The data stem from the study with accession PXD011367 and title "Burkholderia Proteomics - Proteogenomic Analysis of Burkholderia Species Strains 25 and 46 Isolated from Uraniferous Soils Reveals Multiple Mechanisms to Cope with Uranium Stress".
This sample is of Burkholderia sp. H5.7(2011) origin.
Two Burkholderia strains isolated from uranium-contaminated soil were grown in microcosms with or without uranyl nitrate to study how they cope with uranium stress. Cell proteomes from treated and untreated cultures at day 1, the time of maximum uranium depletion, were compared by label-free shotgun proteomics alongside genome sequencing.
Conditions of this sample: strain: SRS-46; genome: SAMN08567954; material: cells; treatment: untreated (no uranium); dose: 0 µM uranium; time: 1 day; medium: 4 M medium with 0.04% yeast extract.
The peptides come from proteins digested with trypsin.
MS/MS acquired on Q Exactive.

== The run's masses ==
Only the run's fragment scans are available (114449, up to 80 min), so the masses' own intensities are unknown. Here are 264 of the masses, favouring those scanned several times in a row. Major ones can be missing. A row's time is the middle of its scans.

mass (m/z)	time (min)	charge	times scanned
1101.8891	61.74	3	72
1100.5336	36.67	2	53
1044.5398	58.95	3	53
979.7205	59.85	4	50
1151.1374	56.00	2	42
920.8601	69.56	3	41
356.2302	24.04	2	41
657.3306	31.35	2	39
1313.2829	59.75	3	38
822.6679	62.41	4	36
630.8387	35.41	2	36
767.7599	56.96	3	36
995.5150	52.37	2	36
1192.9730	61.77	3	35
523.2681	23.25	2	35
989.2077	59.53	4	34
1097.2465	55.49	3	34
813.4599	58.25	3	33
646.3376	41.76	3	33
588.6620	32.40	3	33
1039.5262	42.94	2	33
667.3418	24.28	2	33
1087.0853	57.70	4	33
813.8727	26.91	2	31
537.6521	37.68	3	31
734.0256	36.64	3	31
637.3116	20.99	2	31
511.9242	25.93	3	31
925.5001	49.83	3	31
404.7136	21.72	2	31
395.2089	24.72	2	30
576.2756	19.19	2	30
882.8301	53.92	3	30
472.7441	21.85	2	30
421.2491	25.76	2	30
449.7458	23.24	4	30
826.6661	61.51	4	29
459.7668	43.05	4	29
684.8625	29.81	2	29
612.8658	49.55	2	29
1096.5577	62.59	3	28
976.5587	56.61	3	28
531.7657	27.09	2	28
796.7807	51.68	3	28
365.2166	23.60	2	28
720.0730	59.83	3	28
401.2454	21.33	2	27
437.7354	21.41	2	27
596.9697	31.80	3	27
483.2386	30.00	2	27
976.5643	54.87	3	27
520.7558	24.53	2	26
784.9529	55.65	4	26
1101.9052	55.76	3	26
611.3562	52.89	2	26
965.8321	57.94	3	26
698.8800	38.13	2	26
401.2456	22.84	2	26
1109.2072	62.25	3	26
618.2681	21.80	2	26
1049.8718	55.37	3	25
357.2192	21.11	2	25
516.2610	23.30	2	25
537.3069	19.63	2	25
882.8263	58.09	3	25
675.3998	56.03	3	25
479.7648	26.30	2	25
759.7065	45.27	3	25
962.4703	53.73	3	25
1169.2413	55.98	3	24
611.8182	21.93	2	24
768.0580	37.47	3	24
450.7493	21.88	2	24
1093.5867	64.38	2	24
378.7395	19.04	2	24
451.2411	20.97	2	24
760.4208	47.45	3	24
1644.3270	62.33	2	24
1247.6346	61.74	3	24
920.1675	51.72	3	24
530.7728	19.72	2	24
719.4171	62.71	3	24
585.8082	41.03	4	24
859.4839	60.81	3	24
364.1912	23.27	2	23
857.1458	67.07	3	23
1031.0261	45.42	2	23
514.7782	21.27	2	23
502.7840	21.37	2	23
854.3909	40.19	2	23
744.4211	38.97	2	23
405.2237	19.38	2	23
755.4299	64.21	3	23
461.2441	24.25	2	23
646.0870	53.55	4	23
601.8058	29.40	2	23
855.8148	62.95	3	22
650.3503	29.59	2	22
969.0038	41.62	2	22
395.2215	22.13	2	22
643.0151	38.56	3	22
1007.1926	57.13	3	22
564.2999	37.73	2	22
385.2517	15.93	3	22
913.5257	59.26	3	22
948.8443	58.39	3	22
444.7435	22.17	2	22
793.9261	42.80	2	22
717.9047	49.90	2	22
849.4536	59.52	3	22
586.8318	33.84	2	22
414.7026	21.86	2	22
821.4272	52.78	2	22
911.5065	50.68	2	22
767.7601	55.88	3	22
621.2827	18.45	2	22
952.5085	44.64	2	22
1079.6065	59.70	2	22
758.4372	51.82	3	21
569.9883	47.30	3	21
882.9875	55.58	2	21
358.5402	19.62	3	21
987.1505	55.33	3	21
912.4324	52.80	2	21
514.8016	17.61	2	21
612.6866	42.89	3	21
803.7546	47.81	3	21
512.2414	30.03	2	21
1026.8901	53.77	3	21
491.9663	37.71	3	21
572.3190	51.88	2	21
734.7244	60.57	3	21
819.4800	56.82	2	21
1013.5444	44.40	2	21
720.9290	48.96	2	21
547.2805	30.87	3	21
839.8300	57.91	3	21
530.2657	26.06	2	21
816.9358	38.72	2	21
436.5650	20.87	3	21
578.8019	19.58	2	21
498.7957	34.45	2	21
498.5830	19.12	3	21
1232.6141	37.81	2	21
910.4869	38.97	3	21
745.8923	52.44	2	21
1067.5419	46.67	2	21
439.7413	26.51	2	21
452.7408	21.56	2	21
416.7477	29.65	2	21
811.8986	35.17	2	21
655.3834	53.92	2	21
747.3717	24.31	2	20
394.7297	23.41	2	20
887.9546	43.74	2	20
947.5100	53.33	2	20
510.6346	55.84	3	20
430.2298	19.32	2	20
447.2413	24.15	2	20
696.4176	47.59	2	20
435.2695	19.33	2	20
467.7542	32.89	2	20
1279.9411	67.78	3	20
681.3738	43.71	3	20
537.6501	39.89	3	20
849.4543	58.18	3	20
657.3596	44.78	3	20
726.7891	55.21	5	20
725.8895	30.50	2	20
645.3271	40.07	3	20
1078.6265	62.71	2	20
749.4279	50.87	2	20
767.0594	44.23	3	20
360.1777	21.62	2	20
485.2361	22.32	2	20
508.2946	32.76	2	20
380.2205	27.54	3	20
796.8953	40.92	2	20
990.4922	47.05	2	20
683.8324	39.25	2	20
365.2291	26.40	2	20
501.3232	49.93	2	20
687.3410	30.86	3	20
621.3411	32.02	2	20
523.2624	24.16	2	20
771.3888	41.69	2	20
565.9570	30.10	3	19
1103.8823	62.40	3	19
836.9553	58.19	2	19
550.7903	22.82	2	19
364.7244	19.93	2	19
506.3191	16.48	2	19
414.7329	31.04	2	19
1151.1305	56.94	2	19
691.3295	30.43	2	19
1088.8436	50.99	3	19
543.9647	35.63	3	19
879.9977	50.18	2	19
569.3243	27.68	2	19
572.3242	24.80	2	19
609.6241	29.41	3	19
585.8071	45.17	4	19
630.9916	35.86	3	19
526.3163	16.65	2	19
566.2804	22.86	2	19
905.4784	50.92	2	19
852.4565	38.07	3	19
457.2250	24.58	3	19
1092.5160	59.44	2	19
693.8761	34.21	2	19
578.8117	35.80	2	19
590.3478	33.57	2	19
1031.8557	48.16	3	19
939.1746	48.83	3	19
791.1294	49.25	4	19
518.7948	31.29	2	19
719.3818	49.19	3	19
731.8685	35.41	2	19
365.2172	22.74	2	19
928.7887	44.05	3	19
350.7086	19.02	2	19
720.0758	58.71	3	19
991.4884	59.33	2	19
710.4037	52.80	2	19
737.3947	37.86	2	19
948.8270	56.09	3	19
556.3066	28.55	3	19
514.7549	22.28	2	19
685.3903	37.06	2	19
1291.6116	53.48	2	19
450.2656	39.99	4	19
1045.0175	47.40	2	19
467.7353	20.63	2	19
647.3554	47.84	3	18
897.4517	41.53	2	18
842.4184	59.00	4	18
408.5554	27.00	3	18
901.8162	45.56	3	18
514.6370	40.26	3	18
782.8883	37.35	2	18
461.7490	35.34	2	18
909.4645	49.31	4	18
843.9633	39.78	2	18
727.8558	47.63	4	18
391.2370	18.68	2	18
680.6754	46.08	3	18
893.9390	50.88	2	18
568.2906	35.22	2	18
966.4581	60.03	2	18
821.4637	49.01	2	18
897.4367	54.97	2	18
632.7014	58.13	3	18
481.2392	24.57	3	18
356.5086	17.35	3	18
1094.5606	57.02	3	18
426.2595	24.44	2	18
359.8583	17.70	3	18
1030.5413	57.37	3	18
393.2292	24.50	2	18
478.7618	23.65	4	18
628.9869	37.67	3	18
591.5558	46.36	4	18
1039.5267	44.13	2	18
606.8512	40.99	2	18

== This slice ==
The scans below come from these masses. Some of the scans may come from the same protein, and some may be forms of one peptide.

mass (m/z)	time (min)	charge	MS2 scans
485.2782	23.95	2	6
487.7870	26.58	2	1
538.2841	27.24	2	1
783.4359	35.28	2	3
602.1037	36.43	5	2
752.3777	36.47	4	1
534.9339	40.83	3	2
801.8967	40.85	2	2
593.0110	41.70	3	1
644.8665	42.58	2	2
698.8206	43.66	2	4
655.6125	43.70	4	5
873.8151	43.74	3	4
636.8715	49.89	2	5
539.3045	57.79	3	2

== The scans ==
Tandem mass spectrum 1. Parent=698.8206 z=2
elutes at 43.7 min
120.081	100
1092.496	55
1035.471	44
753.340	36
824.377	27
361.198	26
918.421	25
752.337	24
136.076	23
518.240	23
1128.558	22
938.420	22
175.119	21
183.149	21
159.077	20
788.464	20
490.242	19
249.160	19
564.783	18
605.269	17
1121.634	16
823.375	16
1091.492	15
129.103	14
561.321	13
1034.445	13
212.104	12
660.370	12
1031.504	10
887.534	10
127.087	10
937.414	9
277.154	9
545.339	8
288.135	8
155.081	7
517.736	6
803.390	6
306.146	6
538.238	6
Possible identities:
1) TGFGPNAFDEWR: almost certain, 99%
Ion assignments:
mz,ion
175.119,y1
361.198,y2
490.242,y3
605.269,y4
752.337,y5
823.375,y6
937.414,y7
517.736,y8^2
1091.492,y9
159.077,b2
306.146,b3
288.135,b3-H2O
120.081,imm F
Probably co-isolated: YLSFVKDVLASR, 2+, precursor 699.40. Ions: b2 277.154, y5 545.339, y6 660.370, y7 788.464, y8 887.534, y10 1121.634

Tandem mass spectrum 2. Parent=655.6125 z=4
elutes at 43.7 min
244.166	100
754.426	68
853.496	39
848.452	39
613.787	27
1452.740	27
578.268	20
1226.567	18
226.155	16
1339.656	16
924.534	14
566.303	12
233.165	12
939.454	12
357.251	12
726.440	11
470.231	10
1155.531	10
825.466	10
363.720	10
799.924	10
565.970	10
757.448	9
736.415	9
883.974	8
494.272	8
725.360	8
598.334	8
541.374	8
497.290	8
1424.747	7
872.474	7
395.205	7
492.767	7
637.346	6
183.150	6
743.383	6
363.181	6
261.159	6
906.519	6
Possible identities:
1) FIVHTGVVAPLDRENVDTDAIIPK: almost certain, 99%
Ion assignments:
mz,ion
244.166,y2
357.251,y3
541.374,y5
757.448,y7
872.474,y8
743.383,y13^2
799.924,y14^2
848.452,y15^2
565.970,y15^3
883.974,y16^2
261.159,b2
497.290,b4
598.334,b5
754.426,b7
853.496,b8
924.534,b9
226.155,y2-H2O
637.346,b6-H2O
736.415,b7-H2O
906.519,b9-H2O
233.165,a2
395.205,int(VHTG)
725.360,int(PLDREN)
566.303,y15^3+i

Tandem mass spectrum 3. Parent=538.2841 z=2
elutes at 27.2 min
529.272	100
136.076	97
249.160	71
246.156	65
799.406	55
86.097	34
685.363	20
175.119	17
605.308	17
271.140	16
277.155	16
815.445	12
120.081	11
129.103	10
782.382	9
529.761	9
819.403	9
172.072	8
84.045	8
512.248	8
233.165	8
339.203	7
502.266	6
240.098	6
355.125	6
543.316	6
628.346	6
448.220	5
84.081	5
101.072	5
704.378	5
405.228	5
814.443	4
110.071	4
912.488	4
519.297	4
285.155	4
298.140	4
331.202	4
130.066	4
Possible identities:
1) YLNGVPADAR: almost certain, 99%
Ion assignments:
mz,ion
175.119,y1
246.156,y2
529.272,y5
628.346,y6
685.363,y7
799.406,y8
912.488,y9
277.155,b2
448.220,b4
512.248,y5-NH3
782.382,y8-NH3
249.160,a2
172.072,int(NG)
271.140,int(NGV)
285.155,int(LNG)
86.097,imm L/I
136.076,imm Y

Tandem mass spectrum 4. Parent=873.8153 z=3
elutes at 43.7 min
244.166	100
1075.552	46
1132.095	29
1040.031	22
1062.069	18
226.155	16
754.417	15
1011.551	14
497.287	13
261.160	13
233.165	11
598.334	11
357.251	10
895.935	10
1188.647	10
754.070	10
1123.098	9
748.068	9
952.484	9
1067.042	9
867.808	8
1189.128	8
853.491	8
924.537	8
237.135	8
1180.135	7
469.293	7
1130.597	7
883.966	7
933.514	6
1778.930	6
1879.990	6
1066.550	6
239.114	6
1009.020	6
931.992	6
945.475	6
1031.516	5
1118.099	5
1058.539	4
Same neutral mass as scan 2, at another charge and at about the same time. Recurring here: scan 2's b4, b5, b7, b8, b9, y2, y3 and y16^2.
Possible identities:
1) FIVHTGVVAPLDRENVDTDAIIPK: almost certain, 99%
Ion assignments:
mz,ion
244.166,y2
357.251,y3
883.966,y16^2
933.514,y17^2
1011.551,y19^2
1062.069,y20^2
1130.597,y21^2
754.070,y21^3
1180.135,y22^2
261.160,b2
497.287,b4
598.334,b5
754.417,b7
853.491,b8
924.537,b9
931.992,b17^2
1040.031,b19^2
1075.552,b20^2
1132.095,b21^2
1188.647,b22^2
226.155,y2-H2O
1031.516,b19-NH3^2
1066.550,b20-H2O^2
1067.042,b20-NH3^2
1123.098,b21-H2O^2
233.165,a2
469.293,a4
867.808,prec-H2O^3
237.135,int(VH)
239.114,int(HT)

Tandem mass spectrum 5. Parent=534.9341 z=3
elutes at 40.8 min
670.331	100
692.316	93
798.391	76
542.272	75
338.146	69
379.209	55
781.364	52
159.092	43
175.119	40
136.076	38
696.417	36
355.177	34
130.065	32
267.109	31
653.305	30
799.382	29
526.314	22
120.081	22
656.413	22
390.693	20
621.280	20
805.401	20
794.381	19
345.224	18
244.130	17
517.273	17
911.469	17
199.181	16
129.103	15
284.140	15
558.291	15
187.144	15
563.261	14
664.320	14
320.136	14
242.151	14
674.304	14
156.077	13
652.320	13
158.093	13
Possible identities:
1) EHAPWALQQYGFR: almost certain, 99%
Ion assignments:
mz,ion
175.119,y1
379.209,y3
542.272,y4
670.331,y5
798.391,y6
911.469,y7
267.109,b2
338.146,b3
621.280,b5
692.316,b6
805.401,b7
158.093,y1-NH3
653.305,y5-NH3
781.364,y6-NH3
320.136,b3-H2O
674.304,b6-H2O
664.320,a6
242.151,int(LQ)
284.140,int(PW)
355.177,int(APW)
120.081,imm F
136.076,imm Y
159.092,imm W
Probably co-isolated: RGGIAALGINYGDLGR, 3+, precursor 534.96. Ions: y3 345.224, y5 517.273, b6 526.314, b8 696.417, y7 794.381

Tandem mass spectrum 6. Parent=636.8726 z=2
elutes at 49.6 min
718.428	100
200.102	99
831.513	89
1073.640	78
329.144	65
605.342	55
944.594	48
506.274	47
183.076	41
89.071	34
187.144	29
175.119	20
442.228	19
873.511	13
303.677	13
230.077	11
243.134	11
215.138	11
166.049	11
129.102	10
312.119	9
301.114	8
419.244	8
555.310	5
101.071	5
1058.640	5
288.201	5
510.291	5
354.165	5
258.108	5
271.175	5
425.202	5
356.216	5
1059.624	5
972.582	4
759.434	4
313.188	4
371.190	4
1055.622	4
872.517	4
Possible identities:
1) AQELLIVSMIR: about even, 50%
2) AQELLLVSMIR: about even, 50%
Leucine and isoleucine cannot be told apart here.
Ion assignments (first sequence):
mz,ion
175.119,y1
288.201,y2
419.244,y3
506.274,y4
605.342,y5
718.428,y6
831.513,y7
944.594,y8
1073.640,y9
200.102,b2
329.144,b3
442.228,b4
555.310,b5
271.175,y2-NH3
1055.622,y9-H2O
183.076,b2-NH3
312.119,b3-NH3
425.202,b4-NH3
215.138,int(EL-CO)
243.134,int(EL)
258.108,int(QE)
356.216,int(ELL)
371.190,int(QEL)
101.071,imm Q

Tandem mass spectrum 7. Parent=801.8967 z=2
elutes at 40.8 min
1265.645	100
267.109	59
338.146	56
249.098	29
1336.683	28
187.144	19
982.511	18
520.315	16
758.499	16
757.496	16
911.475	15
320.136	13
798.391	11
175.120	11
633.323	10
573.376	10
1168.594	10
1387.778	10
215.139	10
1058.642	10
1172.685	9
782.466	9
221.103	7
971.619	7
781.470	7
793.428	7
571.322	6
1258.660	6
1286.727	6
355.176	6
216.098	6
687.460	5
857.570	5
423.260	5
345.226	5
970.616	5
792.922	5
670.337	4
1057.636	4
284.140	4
The same neutral mass as scan 5, at another charge and at about the same time. Recurring here: that scan's b2, b3, y1, y5, y6 and y7.
Possible identities:
1) EHAPWALQQYGFR: almost certain, 99%
Ion assignments:
mz,ion
175.120,y1
670.337,y5
798.391,y6
911.475,y7
982.511,y8
1168.594,y9
1265.645,y10
633.323,y10^2
1336.683,y11
267.109,b2
338.146,b3
249.098,b2-H2O
320.136,b3-H2O
284.140,int(PW)
355.176,int(APW)

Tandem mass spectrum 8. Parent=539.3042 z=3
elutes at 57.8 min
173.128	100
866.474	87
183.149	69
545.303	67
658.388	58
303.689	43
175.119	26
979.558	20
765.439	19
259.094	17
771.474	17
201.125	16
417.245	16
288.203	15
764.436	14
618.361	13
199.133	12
Possible identities:
1) SIEEIATTILQEIR: almost certain, 99%
Ion assignments:
mz,ion
175.119,y1
288.203,y2
417.245,y3
545.303,y4
658.388,y5
771.474,y6
201.125,b2
173.128,a2
259.094,int(EE)

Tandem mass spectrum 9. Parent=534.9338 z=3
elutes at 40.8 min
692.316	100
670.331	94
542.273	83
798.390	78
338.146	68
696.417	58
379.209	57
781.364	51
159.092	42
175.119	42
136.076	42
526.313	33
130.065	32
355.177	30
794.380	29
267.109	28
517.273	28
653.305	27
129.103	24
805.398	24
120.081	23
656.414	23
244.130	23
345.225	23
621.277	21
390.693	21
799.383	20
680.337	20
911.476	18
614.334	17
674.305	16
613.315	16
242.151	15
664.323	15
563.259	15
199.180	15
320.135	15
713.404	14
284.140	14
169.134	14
The same neutral mass as scan 7, at another charge and at about the same time. Recurring here: that scan's b2, b3, y1, y5, y6 and y7.
Possible identities:
1) EHAPWALQQYGFR: almost certain, 99%
Ion assignments:
mz,ion
175.119,y1
379.209,y3
542.273,y4
670.331,y5
798.390,y6
911.476,y7
267.109,b2
338.146,b3
621.277,b5
692.316,b6
805.398,b7
653.305,y5-NH3
781.364,y6-NH3
320.135,b3-H2O
674.305,b6-H2O
664.323,a6
242.151,int(LQ)
284.140,int(PW)
355.177,int(APW)
120.081,imm F
136.076,imm Y
159.092,imm W
Probably co-isolated: RGGIAALGINYGDLGR, 3+, precursor 534.96. Ions: y3 345.225, y5 517.273, b6 526.313, y6 680.337, b8 696.417, y7 794.380

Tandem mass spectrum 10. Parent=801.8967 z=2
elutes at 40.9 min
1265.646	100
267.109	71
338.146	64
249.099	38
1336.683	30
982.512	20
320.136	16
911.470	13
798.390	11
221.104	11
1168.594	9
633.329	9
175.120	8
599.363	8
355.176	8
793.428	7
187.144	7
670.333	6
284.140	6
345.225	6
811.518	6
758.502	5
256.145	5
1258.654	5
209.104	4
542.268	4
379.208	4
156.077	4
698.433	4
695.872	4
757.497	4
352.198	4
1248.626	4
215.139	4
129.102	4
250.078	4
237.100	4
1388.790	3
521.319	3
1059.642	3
The same precursor as scan 7 and at about the same time. The peaks in common include that scan's y5, y6, y7, y8, y9, y10, y10^2 and y11.
Possible identities:
1) EHAPWALQQYGFR: almost certain, 99%
Ion assignments:
mz,ion
175.120,y1
379.208,y3
542.268,y4
670.333,y5
798.390,y6
911.470,y7
982.512,y8
1168.594,y9
1265.646,y10
633.329,y10^2
1336.683,y11
267.109,b2
338.146,b3
1248.626,y10-NH3
249.099,b2-H2O
320.136,b3-H2O
209.104,int(HA)
256.145,int(PW-CO)
284.140,int(PW)
355.176,int(APW)

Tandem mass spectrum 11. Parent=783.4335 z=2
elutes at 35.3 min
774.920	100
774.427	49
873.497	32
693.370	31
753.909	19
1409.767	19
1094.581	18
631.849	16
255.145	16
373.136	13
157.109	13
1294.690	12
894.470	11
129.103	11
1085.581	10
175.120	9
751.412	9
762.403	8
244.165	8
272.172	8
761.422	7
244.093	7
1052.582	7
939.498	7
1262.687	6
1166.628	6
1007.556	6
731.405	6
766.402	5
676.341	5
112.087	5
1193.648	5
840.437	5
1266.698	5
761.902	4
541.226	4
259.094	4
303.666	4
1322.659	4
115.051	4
Possible identities:
1) RPLNPDFVLNQPR: almost certain, 99%
Ion assignments:
mz,ion
175.120,y1
272.172,y2
873.497,y7
1085.581,y9
1409.767,y12
693.370,b6
840.437,b7
939.498,b8
1052.582,b9
1166.628,b10
1294.690,b11
157.109,y1-H2O
255.145,y2-NH3
676.341,b6-NH3
1266.698,a11
774.427,prec-H2O^2
774.920,prec-NH3^2
112.087,imm R-NH3

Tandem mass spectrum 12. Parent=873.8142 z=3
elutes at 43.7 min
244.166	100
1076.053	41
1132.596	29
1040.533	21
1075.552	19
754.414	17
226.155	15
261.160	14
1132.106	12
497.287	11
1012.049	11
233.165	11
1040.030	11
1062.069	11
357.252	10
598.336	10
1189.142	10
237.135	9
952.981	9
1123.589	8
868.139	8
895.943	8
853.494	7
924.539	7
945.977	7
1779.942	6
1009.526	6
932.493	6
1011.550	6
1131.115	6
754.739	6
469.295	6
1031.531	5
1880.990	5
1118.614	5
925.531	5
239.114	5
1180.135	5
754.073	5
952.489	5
The same neutral mass as scan 2, at another charge and at about the same time. The peaks in common include scan 2's b2, b4, b5, b8, b9, y2 and y3.
Possible identities:
1) FIVHTGVVAPLDRENVDTDAIIPK: highly likely, 90%
Ion assignments:
mz,ion
244.166,y2
357.252,y3
1011.550,y19^2
1062.069,y20^2
754.073,y21^3
1180.135,y22^2
261.160,b2
497.287,b4
598.336,b5
853.494,b8
924.539,b9
1040.030,b19^2
1075.552,b20^2
226.155,y2-H2O
233.165,a2
469.295,a4
868.139,prec-NH3^3
237.135,int(VH)
239.114,int(HT)
1012.049,y19^2+i
1040.533,b19^2+i
1076.053,b20^2+i

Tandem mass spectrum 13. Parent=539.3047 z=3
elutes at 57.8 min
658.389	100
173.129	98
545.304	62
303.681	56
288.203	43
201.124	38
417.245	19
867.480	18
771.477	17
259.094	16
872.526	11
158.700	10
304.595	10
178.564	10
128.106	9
Same precursor as scan 8 and at about the same time. The peaks in common include scan 8's b2, y2, y3, y4, y5 and y6.
Possible identities:
1) SIEEIATTILQEIR: almost certain, 99%
Ion assignments:
mz,ion
288.203,y2
417.245,y3
545.304,y4
658.389,y5
771.477,y6
872.526,y7
201.124,b2
173.129,a2
259.094,int(EE)

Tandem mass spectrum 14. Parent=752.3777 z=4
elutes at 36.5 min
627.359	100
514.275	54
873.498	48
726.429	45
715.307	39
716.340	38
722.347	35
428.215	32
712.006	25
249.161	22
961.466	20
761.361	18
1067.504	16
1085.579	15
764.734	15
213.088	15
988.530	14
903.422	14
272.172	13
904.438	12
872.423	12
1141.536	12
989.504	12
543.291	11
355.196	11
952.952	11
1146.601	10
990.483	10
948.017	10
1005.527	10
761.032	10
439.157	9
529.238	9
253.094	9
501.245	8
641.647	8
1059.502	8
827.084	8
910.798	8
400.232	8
Compared with scan 11, the neutral mass is about 1440.63 Da heavier. Shared peaks include that scan's y2, y7 and y9.
Possible identities:
1) YLDHGEPGQDNSKRPLNPDFVLNQPR: almost certain, 99%
Ion assignments:
mz,ion
272.172,y2
400.232,y3
514.275,y4
627.359,y5
726.429,y6
873.498,y7
988.530,y8
1085.579,y9
543.291,y9^2
948.017,y16^2
1005.527,y17^2
1146.601,y20^2
764.734,y20^3
910.798,y24^3
529.238,b4
715.307,b6
904.438,b16^2
961.466,b17^2
1067.504,b19^2
712.006,b19^3
761.032,b20^3
952.952,b17-NH3^2
249.161,a2
501.245,a4
213.088,int(PD)
253.094,int(DH)
439.157,int(DHGE)
761.361,b20^3+i

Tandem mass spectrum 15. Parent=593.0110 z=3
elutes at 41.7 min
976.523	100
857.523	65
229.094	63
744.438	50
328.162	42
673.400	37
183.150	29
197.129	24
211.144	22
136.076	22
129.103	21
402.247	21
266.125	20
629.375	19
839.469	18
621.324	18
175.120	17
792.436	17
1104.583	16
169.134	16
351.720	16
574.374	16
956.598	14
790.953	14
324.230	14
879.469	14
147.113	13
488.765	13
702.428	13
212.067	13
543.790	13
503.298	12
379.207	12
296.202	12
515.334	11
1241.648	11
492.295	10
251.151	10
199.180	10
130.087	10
Possible identities:
1) VPLLIHQPSYNLLNR: almost certain, 99%
Ion assignments:
mz,ion
175.120,y1
402.247,y3
515.334,y4
629.375,y5
792.436,y6
879.469,y7
976.523,y8
488.765,y8^2
1104.583,y9
1241.648,y10
621.324,y10^2
790.953,y13^2
197.129,b2
543.790,y9-H2O^2
169.134,a2
183.150,int(PL-CO)
211.144,int(PL)
251.151,int(IH)
266.125,int(HQ)
324.230,int(PLL)
379.207,int(IHQ)
492.295,int(LIHQ)
574.374,int(PLLIH)
702.428,int(PLLIHQ)
136.076,imm Y

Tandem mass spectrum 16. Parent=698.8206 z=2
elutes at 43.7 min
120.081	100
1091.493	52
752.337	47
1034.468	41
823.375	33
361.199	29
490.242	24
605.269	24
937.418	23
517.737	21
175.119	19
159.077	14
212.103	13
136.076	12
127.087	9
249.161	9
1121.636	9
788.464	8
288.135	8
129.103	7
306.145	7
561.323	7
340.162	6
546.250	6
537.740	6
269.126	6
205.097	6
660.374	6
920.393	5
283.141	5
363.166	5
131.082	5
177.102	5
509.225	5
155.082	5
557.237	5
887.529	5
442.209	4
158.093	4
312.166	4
The same precursor as scan 1 and at about the same time. Shared peaks include that scan's y2, y3, y4, y5, y6, y7, y8^2 and y9.
Possible identities:
1) TGFGPNAFDEWR: almost certain, 99%
Ion assignments:
mz,ion
175.119,y1
361.199,y2
490.242,y3
605.269,y4
752.337,y5
823.375,y6
937.418,y7
1034.468,y8
517.737,y8^2
1091.493,y9
546.250,y9^2
159.077,b2
306.145,b3
363.166,b4
158.093,y1-NH3
920.393,y7-NH3
509.225,y8-NH3^2
537.740,y9-NH3^2
288.135,b3-H2O
442.209,b5-H2O
557.237,b6-NH3
131.082,a2
127.087,int(GP-CO)
155.082,int(GP)
177.102,int(GF-CO)
205.097,int(GF)
212.103,int(PN)
269.126,int(GPN)
283.141,int(PNA)
340.162,int(GPNA)
120.081,imm F

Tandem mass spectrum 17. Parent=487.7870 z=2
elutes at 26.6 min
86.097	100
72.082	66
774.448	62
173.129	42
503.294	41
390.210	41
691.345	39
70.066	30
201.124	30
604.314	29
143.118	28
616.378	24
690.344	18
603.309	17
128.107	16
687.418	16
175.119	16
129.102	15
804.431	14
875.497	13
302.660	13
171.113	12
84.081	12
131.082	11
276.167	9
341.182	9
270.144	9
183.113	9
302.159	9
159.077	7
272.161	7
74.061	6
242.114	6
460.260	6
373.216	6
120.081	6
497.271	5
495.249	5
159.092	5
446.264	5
Possible identities:
1) VTSALIGASR: almost certain, 99%
Ion assignments:
mz,ion
175.119,y1
390.210,y4
503.294,y5
616.378,y6
687.418,y7
774.448,y8
875.497,y9
201.124,b2
183.113,b2-H2O
270.144,b3-H2O
341.182,b4-H2O
173.129,a2
131.082,int(SA-CO)
143.118,int(IG-CO)
159.077,int(SA)
171.113,int(IG)
272.161,int(SAL)
72.082,imm V
74.061,imm T
86.097,imm L/I

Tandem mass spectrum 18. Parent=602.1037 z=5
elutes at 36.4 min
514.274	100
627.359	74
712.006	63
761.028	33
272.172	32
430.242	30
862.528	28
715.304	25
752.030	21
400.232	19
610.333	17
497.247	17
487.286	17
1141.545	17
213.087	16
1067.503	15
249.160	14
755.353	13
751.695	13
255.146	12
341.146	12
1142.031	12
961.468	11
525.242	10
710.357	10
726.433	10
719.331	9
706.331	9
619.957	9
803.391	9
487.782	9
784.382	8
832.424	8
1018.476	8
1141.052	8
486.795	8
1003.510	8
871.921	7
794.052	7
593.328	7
The same neutral mass as scan 14, at another charge and at about the same time. The peaks in common include scan 14's b19^2, b19^3, b20^3, y2, y3, y4, y5 and y6.
Possible identities:
1) YLDHGEPGQDNSKRPLNPDFVLNQPR: highly likely, 90%
Ion assignments:
mz,ion
272.172,y2
400.232,y3
514.274,y4
627.359,y5
726.433,y6
715.304,b6
961.468,b17^2
1067.503,b19^2
712.006,b19^3
761.028,b20^3
794.052,b21^3
255.146,y2-NH3
497.247,y4-NH3
610.333,y5-NH3
249.160,a2
213.087,int(PD)
341.146,int(GEPG)

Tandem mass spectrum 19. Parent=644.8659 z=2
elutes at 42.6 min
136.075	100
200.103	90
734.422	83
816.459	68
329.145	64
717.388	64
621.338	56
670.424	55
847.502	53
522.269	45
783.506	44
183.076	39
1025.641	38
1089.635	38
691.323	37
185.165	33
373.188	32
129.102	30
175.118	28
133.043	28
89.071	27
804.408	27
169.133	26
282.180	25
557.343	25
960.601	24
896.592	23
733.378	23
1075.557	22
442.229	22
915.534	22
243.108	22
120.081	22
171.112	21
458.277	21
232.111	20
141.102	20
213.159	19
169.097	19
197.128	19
Possible identities:
1) AQELLIVSM(ox)IR: about even, 50%
2) AQELLLVSM(ox)IR: about even, 50%
Leucine and isoleucine cannot be told apart here.
Ion assignments (first sequence):
mz,ion
175.118,y1
522.269,y4
621.338,y5
734.422,y6
847.502,y7
1089.635,y9
200.103,b2
329.145,b3
442.229,b4
557.343,y5-CH4SO
670.424,y6-CH4SO
717.388,y6-NH3
783.506,y7-CH4SO
896.592,y8-CH4SO
183.076,b2-NH3
185.165,int(IV-CO)
213.159,int(IV)

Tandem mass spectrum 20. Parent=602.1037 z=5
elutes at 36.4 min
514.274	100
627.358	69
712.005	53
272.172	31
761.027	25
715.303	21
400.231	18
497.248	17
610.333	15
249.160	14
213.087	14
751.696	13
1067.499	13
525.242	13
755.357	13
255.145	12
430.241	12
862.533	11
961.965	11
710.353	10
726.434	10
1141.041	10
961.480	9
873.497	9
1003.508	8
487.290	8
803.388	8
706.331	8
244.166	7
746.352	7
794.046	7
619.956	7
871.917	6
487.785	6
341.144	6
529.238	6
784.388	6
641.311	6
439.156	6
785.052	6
The same precursor as scan 18 and at about the same time. Recurring here: that scan's b19^3, b20^3, b21^3, y2, y3, y4, y5 and y6.
Possible identities:
1) YLDHGEPGQDNSKRPLNPDFVLNQPR: highly likely, 90%
Ion assignments:
mz,ion
272.172,y2
400.231,y3
514.274,y4
627.358,y5
726.434,y6
873.497,y7
529.238,b4
715.303,b6
641.311,b17^3
1067.499,b19^2
712.005,b19^3
1141.041,b20^2
761.027,b20^3
794.046,b21^3
255.145,y2-NH3
497.248,y4-NH3
610.333,y5-NH3
249.160,a2
213.087,int(PD)
341.144,int(GEPG)
439.156,int(DHGE)

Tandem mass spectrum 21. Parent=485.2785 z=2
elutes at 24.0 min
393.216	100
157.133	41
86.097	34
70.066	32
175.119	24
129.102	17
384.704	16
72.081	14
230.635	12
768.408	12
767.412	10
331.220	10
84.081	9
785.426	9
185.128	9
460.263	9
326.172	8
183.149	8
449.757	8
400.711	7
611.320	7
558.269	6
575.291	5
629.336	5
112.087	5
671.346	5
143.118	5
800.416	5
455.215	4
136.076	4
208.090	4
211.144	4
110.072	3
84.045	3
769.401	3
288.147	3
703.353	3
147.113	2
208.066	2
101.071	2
Possible identities:
1) ALPLDERR: highly likely, 90%
Ion assignments:
mz,ion
175.119,y1
331.220,y2
460.263,y3
575.291,y4
288.147,y4^2
785.426,y6
393.216,y6^2
449.757,y7^2
185.128,b2
671.346,y5-NH3
767.412,y6-H2O
384.704,y6-NH3^2
157.133,a2
183.149,int(LP-CO)
211.144,int(LP)
326.172,int(PLD)
455.215,int(PLDE)
70.066,imm P
84.045,imm E-H2O
86.097,imm L/I
112.087,imm R-NH3

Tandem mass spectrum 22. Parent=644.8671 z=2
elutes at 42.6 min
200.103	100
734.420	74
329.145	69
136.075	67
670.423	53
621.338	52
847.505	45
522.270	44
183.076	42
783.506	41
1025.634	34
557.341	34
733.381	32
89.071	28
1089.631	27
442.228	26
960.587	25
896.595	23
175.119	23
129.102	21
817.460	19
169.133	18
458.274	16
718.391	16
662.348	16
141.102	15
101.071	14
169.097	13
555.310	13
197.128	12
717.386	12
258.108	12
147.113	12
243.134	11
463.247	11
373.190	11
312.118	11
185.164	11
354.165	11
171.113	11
Possible identities:
1) AQELLIVSM(ox)IR: about even, 50%
2) AQELLLVSM(ox)IR: about even, 50%
Leucine and isoleucine cannot be told apart here.
Ion assignments (first sequence):
mz,ion
175.119,y1
522.270,y4
621.338,y5
734.420,y6
847.505,y7
960.587,y8
1089.631,y9
200.103,b2
329.145,b3
442.228,b4
555.310,b5
458.274,y4-CH4SO
557.341,y5-CH4SO
670.423,y6-CH4SO
783.506,y7-CH4SO
896.595,y8-CH4SO
1025.634,y9-CH4SO
183.076,b2-NH3
312.118,b3-NH3
243.134,int(EL)
258.108,int(QE)
101.071,imm Q

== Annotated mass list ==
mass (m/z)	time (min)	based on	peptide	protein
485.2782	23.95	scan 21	ALPLDERR	Uncharacterized protein (A0AA88Z2K7)
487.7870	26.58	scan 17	VTSALIGASR	L-glyceraldehyde 3-phosphate reductase (A0AAQ0FBS6)
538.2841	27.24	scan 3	YLNGVPADAR	L-glyceraldehyde 3-phosphate reductase (A0AAQ0FBS6)
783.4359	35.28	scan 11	RPLNPDFVLNQPR	leuD
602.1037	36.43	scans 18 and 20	YLDHGEPGQDNSKRPLNPDFVLNQPR	leuD
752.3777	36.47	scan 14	YLDHGEPGQDNSKRPLNPDFVLNQPR	leuD
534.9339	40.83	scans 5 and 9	EHAPWALQQYGFR	leuD
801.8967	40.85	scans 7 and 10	EHAPWALQQYGFR	leuD
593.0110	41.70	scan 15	VPLLIHQPSYNLLNR	L-glyceraldehyde 3-phosphate reductase (A0AAQ0FBS6)
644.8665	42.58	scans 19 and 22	AQELLIVSM(ox)IR (I or L uncertain)	Uncharacterized protein (A0AA88Z2K7)
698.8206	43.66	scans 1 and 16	TGFGPNAFDEWR	leuD
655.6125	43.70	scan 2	FIVHTGVVAPLDRENVDTDAIIPK	leuD
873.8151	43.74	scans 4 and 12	FIVHTGVVAPLDRENVDTDAIIPK	leuD
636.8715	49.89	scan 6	AQELLIVSMIR (I or L uncertain)	Uncharacterized protein (A0AA88Z2K7)
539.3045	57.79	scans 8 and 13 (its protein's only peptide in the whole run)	SIEEIATTILQEIR	Putative phosphoenolpyruvate synthase regulatory protein (A0A0J5WH46) (rests on one peptide)

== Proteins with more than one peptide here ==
- Scans 1, 2, 4, 5, 7, 9, 10, 11, 12, 14, 16, 18 and 20: 5 peptides of 3-isopropylmalate dehydratase small subunit (leuD, A0AAP4RPP7, Burkholderia cepacia). These scans cover residues 4-27, 36-73 and 93-105 of its 216 residues.
- Scans 3, 15 and 17: 3 peptides of L-glyceraldehyde 3-phosphate reductase (DPR02_28835, A0AAQ0FBS6, Burkholderia cepacia). These scans cover residues 188-202, 234-243 and 293-302 of its 347 residues.
- Scans 6, 19, 21 and 22: 2 peptides of Uncharacterized protein (DM43_2261, A0AA88Z2K7, Burkholderia cepacia). These scans cover residues 12-30 of its 75 residues.